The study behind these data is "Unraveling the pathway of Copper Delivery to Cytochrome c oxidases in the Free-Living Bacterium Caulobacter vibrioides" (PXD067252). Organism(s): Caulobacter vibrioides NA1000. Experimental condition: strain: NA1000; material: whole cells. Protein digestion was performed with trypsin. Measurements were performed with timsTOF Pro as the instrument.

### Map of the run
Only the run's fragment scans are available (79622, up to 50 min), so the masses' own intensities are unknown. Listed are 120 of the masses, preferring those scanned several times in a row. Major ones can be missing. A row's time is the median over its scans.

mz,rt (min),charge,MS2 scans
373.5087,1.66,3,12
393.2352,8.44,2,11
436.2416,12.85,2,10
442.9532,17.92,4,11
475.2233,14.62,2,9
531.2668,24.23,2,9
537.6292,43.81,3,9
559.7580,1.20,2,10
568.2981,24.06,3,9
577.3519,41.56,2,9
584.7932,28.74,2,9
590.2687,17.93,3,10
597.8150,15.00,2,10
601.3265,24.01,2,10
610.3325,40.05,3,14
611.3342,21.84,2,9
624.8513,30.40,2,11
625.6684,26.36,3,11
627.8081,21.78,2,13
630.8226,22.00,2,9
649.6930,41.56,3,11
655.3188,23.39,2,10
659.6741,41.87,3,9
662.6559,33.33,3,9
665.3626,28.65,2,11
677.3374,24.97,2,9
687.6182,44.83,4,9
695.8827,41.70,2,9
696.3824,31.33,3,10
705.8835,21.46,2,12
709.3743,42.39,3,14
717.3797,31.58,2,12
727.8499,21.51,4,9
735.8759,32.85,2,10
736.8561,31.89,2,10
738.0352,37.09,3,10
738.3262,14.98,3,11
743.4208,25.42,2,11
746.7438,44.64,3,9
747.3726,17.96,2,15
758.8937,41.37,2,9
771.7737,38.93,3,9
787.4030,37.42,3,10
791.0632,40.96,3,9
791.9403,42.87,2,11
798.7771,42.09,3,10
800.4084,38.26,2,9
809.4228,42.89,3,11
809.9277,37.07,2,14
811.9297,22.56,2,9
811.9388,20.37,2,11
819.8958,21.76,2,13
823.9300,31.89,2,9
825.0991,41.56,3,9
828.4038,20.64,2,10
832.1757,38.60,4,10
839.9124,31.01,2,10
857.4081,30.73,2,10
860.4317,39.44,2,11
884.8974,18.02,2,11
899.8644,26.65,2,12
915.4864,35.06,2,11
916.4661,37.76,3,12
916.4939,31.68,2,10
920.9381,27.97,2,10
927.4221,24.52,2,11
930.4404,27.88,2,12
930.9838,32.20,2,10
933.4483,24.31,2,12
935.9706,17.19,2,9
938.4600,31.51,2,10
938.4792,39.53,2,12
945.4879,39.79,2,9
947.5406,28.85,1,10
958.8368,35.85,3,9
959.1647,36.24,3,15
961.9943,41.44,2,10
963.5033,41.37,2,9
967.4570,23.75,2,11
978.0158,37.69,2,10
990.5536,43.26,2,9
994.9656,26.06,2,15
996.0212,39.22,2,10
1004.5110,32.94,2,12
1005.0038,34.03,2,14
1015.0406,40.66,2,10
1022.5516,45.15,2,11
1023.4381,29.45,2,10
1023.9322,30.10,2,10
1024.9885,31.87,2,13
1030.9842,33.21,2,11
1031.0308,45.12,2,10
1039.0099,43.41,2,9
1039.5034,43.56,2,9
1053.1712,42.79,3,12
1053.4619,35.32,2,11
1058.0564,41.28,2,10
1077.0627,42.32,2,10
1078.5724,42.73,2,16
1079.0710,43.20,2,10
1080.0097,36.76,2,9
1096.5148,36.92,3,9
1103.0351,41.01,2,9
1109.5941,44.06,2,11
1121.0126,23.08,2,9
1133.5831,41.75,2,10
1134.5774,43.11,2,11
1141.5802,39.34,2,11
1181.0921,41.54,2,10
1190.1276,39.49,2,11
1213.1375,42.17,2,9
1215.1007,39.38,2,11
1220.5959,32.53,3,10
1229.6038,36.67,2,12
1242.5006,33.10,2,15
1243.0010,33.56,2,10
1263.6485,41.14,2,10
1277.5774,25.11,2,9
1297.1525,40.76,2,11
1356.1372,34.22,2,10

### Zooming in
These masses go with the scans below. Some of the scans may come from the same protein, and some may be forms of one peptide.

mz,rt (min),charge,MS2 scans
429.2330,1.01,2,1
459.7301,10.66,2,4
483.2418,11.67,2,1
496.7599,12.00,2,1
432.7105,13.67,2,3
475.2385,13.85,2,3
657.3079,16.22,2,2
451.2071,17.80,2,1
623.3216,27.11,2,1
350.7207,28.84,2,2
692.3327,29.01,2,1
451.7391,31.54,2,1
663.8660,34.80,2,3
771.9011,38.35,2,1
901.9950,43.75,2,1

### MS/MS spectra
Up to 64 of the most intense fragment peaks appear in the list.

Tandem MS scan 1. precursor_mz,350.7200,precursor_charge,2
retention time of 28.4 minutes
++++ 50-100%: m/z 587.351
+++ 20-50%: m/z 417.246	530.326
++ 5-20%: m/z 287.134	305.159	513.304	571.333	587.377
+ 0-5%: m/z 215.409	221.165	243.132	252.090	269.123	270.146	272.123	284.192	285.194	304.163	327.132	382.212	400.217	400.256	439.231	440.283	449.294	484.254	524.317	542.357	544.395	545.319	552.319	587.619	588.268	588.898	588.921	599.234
Proposed peptide: no peptide assigned

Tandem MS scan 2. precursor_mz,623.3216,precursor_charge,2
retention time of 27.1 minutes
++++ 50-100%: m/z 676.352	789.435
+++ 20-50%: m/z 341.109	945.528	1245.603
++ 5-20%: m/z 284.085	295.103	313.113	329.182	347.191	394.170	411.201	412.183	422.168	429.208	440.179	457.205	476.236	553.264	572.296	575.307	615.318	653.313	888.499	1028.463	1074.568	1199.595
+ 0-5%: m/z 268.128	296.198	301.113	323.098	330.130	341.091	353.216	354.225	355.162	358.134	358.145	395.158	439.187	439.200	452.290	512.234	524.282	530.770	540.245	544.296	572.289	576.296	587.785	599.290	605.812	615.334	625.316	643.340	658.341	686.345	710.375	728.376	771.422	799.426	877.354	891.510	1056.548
Proposed peptide: not identified

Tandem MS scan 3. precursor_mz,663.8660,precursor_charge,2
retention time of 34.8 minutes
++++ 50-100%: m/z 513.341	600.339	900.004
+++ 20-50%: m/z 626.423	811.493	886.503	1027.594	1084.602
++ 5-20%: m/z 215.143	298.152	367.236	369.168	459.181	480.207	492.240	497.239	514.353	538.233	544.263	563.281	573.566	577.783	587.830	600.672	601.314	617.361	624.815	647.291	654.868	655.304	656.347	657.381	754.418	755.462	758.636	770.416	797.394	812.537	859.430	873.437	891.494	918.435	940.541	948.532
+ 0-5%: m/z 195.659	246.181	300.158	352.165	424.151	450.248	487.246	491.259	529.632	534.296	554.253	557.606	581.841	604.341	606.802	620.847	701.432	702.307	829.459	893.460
Proposed peptide: not identified

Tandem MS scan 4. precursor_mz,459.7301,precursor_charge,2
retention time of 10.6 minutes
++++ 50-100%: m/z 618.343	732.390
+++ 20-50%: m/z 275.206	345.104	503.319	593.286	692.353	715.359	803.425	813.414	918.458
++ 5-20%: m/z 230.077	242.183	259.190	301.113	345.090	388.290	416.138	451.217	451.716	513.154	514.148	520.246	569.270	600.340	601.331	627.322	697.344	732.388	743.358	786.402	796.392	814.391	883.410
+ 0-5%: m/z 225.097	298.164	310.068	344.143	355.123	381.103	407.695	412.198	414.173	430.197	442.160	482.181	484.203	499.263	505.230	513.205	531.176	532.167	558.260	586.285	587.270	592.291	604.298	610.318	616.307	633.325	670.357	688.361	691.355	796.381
Proposed peptide: DANDDLKK [99%]
Source protein: Ribosome-recycling factor (frr, B8GWS0)
Labelled peaks:
275.206	y2
301.113	b3
344.143	int. DDL
345.104	int. NDD
388.290	y3
416.138	b4
451.217	parent-NH3++
451.716	parent-NH3++ M+1
503.319	y4
513.154	b5-H2O
600.340	y5-H2O
618.343	y5
715.359	y6-NH3
732.388	y6
786.402	y7-NH3
803.425	y7

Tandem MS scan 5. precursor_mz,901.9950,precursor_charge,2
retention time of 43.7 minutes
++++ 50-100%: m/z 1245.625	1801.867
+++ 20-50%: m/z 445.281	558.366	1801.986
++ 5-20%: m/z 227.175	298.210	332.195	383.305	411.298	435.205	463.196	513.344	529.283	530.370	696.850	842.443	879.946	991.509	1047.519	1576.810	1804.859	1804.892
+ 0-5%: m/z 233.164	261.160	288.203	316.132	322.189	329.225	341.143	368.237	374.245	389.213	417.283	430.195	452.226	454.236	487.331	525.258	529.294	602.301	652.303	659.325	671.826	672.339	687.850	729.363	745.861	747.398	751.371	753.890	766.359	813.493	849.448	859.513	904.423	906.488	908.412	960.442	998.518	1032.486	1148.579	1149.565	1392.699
Proposed peptide: LIALFPTGPAAVAEYNR [99%]
Source protein: Tryptophan halogenase (CCNA_02897, A0A0H3CDD3)
Labelled peaks:
227.175	b2
233.164	int. LF-CO
261.160	int. LF
298.210	b3
332.195	int. ALF
383.305	a4
411.298	b4
435.205	y3-NH3
445.281	int. IALF
452.226	y3
530.370	a5
558.366	b5
652.303	y5
687.850	y13-H2O++
696.850	y13++
751.371	y6
813.493	b8
1047.519	y10
1148.579	y11
1245.625	y12
1392.699	y13
1576.810	y15

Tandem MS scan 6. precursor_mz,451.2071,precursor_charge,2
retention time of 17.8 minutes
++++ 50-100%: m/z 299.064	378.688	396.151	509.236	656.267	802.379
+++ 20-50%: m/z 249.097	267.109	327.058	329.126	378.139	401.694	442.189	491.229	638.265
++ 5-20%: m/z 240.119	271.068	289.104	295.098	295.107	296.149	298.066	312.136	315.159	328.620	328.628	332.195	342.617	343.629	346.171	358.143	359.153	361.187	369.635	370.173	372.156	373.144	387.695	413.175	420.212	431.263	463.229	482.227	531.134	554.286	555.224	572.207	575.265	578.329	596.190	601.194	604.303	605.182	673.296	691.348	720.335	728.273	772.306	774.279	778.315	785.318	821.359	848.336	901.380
Proposed peptide: EHEIM[+15.9949]QV [98%]
Source protein: Ribosome-recycling factor (frr, B8GWS0)
Labelled peaks:
249.097	b2-H2O
267.109	b2
378.139	b3-H2O
396.151	b3
491.229	b4-H2O
509.236	b4
638.265	b5-H2O
656.267	b5
720.335	b6-CH4SO

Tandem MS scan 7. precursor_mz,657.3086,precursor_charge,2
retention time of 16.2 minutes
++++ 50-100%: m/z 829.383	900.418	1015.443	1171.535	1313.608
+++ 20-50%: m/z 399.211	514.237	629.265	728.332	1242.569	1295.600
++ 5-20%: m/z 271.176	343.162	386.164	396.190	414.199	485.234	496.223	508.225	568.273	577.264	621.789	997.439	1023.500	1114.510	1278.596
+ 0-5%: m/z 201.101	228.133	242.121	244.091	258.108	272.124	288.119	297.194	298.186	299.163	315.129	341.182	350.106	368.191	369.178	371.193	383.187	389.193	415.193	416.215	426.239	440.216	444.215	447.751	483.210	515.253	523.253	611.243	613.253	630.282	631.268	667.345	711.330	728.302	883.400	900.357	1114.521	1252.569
Proposed peptide: AAGVDATVDDHSR [99%]
Source protein: Cell division protein FtsX (ftsX, A0A0H3C8Q6)
Labelled peaks:
228.133	int. AGV
272.124	int. GVD
288.119	int. DAT
343.162	int. AGVD
396.190	b5-H2O
399.211	y3
414.199	b5
415.193	y7++
485.234	b6
496.223	y4-H2O
508.225	y9++
514.237	y4
568.273	b7-H2O
577.264	y11-H2O++
621.789	y12++
629.265	y5
667.345	b8-H2O
728.332	y6
829.383	y7
900.418	y8
997.439	y9-H2O
1015.443	y9
1114.510	y10
1171.535	y11
1242.569	y12
1313.608	parent

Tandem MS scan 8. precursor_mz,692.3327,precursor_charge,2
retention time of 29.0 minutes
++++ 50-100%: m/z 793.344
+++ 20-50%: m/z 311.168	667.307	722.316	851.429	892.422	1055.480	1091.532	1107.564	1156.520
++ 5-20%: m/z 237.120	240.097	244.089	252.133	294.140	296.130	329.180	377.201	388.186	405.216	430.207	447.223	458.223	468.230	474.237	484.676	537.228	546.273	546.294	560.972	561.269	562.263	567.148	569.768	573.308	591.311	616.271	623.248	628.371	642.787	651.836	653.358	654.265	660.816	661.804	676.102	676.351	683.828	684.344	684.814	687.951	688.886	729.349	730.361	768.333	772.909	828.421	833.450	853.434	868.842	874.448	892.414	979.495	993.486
Proposed peptide: NLTYVAVM[+15.9949]EGDR [99%]
Source protein: Lipoprotein (CCNA_02379, A0A0H3CBX8)
Labelled peaks:
311.168	b3-H2O
329.180	b3
474.237	b4-H2O
569.768	y10-H2O++
573.308	b5-H2O
591.311	b5
623.248	y5
683.828	parent-NH3++
722.316	y6
729.349	y7-CH4SO
793.344	y7
828.421	y8-CH4SO
892.422	y8
1055.480	y9
1156.520	y10

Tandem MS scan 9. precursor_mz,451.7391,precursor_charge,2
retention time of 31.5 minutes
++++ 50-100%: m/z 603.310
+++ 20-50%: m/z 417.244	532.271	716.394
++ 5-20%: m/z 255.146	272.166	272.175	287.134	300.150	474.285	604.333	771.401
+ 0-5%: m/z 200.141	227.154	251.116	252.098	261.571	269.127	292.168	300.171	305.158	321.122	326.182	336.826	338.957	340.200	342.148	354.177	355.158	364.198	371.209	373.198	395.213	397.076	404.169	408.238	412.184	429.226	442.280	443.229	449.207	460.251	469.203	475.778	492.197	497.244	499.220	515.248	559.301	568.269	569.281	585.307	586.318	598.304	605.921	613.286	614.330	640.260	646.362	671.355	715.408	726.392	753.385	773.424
Proposed peptide: WIADIER [95%]
Source protein: Cell division protein FtsX (ftsX, A0A0H3C8Q6)
Labelled peaks:
272.175	a2
287.134	y2-NH3
300.171	b2
371.209	b3
417.244	y3
443.229	parent-NH3++
515.248	y4-NH3
532.271	y4
585.307	y5-H2O
603.310	y5
716.394	y6

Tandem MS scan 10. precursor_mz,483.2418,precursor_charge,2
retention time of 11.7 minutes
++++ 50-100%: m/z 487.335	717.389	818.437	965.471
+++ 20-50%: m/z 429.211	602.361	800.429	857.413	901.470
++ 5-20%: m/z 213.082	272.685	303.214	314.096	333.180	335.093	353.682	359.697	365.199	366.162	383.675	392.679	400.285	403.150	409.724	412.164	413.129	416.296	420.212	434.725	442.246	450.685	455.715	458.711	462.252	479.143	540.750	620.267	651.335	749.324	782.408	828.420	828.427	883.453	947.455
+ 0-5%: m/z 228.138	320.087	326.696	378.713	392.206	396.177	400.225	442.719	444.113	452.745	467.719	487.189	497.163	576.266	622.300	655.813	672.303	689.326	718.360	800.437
Proposed peptide: M[+15.9949]TDDAIKR [99%]
Source protein: Ribosome-recycling factor (frr, B8GWS0)
Labelled peaks:
303.214	y2
409.724	y7++
416.296	y3
479.143	b4
487.335	y4
602.361	y5
717.389	y6
800.429	y7-H2O
818.437	y7
965.471	parent

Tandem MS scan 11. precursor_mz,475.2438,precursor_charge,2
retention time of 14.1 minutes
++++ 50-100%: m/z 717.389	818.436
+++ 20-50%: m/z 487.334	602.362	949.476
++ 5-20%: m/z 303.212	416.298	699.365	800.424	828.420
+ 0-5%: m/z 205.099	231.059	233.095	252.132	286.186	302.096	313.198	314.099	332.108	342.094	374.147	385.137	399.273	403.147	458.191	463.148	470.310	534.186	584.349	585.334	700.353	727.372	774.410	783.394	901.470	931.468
Against scan 10, the neutral mass is about 16.00 Da lighter. Shared peaks include scan 10's y2, y3, y4, y5, y6 and y7. Shifted by that mass: scan 10's b4 to 463.148.
Proposed peptide: MTDDAIKR [99%]
Source protein: Ribosome-recycling factor (frr, B8GWS0)
Labelled peaks:
205.099	a2
231.059	int. DD
233.095	b2
286.186	y2-NH3
302.096	int. DDA
303.212	y2
314.099	int. TDD-H2O
332.108	int. TDD
399.273	y3-NH3
403.147	int. TDDA
416.298	y3
463.148	b4
470.310	y4-NH3
487.334	y4
534.186	b5
584.349	y5-H2O
585.334	y5-NH3
602.362	y5
717.389	y6
800.424	y7-H2O
818.436	y7
949.476	parent

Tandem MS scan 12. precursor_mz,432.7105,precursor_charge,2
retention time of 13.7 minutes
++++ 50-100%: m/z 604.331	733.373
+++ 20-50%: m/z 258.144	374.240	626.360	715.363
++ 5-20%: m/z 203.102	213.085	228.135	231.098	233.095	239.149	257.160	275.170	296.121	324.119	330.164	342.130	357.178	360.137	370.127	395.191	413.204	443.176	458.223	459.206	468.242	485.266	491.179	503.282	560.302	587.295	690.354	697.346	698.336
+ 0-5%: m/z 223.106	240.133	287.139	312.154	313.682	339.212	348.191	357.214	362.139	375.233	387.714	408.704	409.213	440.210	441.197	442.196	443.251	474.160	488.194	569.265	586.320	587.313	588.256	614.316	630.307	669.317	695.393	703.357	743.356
Proposed peptide: METEVQK [99%]
Source protein: Ribosome-recycling factor (frr, B8GWS0)
Labelled peaks:
203.102	int. ET-CO
213.085	int. ET-H2O
228.135	int. VQ
231.098	int. ET
233.095	a2
257.160	y2-H2O
258.144	y2-NH3
275.170	y2
312.154	int. TEV-H2O
330.164	int. TEV
357.178	int. EVQ
357.214	y3-NH3
362.139	b3
374.240	y3
458.223	int. TEVQ
459.206	int. ETEV
485.266	y4-H2O
491.179	b4
503.282	y4
586.320	y5-H2O
587.295	y5-NH3
604.331	y5
715.363	y6-H2O
733.373	y6

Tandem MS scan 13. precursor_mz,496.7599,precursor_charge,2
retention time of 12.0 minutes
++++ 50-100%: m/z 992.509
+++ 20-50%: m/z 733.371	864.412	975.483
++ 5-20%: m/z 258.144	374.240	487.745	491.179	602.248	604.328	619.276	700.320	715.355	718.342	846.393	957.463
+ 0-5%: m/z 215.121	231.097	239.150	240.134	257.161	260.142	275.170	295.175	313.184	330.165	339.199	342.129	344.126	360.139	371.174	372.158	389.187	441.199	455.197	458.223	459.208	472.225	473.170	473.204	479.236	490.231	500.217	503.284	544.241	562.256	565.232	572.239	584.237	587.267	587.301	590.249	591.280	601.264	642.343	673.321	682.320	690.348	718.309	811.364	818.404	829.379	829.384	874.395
Relative to scan 12, the neutral mass is about 128.10 Da heavier. The peaks in common include that scan's y2, y3, y4, y5 and y6. Shifted by that mass: that scan's b3 to 490.231 (b4 here), b4 to 619.276 (b5 here).
Proposed peptide: KMETEVQK [99%]
Source protein: Ribosome-recycling factor (frr, B8GWS0)
Labelled peaks:
231.097	int. ET
257.161	y2-H2O
258.144	y2-NH3
260.142	b2
275.170	y2
330.165	int. TEV
342.129	int. ETE-H2O
360.139	int. ETE
371.174	b3-H2O
372.158	b3-NH3
374.240	y3
389.187	b3
458.223	int. TEVQ
459.208	int. ETEV
472.225	b4-H2O
473.204	b4-NH3
487.745	parent-H2O++
490.231	b4
491.179	int. METE
503.284	y4
587.301	y5-NH3
591.280	a5
601.264	b5-H2O
602.248	b5-NH3
604.328	y5
619.276	b5
690.348	a6
715.355	y6-H2O
718.342	b6
733.371	y6
818.404	a7
829.379	b7-NH3
846.393	b7
864.412	y7
992.509	parent

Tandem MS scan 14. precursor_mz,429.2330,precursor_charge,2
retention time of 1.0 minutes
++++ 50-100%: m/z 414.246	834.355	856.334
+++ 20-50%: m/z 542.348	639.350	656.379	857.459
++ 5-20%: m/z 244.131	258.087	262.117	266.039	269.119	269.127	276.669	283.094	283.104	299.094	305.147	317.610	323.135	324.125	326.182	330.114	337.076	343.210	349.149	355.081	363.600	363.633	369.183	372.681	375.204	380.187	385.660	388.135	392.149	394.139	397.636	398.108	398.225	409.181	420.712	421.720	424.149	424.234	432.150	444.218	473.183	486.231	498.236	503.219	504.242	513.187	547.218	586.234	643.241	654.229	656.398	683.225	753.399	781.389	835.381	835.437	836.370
Proposed peptide: SNNKAPAR [98%]
Source protein: Bactofilin A BacA (bacA, A0A0H3C8L7)
Labelled peaks:
299.094	b3-NH3
326.182	y3-NH3
343.210	y3
414.246	y4
420.712	parent-NH3++
444.218	b4
498.236	b5-NH3
542.348	y5
639.350	y6-NH3
656.379	y6
753.399	y7-NH3
857.459	parent

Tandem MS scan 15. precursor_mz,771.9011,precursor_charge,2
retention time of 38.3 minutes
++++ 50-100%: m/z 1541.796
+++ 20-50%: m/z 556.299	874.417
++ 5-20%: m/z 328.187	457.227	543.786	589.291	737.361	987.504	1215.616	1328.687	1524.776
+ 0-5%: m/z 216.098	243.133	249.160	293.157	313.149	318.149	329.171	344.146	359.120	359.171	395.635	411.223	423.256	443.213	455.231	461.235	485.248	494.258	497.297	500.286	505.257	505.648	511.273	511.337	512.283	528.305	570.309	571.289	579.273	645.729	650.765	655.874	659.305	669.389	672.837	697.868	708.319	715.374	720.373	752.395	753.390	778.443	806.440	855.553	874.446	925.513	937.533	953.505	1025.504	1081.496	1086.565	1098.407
Proposed peptide: DVIEVLHFSGAEAR [99%]
Source protein: Cell division protein FtsX (ftsX, A0A0H3C8Q6)
Labelled peaks:
216.098	int. SGA
243.133	int. IE
328.187	b3
457.227	b4
485.248	y5-H2O
494.258	y9++
528.305	a5
543.786	y10++
556.299	b5
669.389	b6
737.361	y7
778.443	a7
806.440	b7
874.417	y8
925.513	a8
953.505	b8
987.504	y9
1086.565	y10
1215.616	y11
1328.687	y12

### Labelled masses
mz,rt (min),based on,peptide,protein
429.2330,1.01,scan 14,SNNKAPAR,bacA
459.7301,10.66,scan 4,DANDDLKK,frr
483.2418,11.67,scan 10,M[+15.9949]TDDAIKR,frr
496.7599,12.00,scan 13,KMETEVQK,frr
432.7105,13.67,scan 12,METEVQK,frr
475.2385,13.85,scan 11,MTDDAIKR,frr
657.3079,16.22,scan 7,AAGVDATVDDHSR,ftsX
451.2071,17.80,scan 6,EHEIM[+15.9949]QV,frr
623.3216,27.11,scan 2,unassigned,-
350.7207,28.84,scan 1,unassigned,-
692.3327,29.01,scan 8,NLTYVAVM[+15.9949]EGDR,Lipoprotein (A0A0H3CBX8)
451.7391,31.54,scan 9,WIADIER,ftsX
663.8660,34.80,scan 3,unassigned,-
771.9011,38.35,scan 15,DVIEVLHFSGAEAR,ftsX
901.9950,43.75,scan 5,LIALFPTGPAAVAEYNR,Tryptophan halogenase (A0A0H3CDD3)

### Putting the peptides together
- Scans 4, 6, 10, 11, 12 and 13: 5 peptides of Ribosome-recycling factor (frr, B8GWS0). These scans cover residues 137-144, 158-173 and 182-188 of its 188 residues.
- Scans 7, 9 and 15: 3 peptides of Cell division protein FtsX (ftsX, A0A0H3C8Q6). These scans cover residues 146-165 and 202-215 of its 297 residues.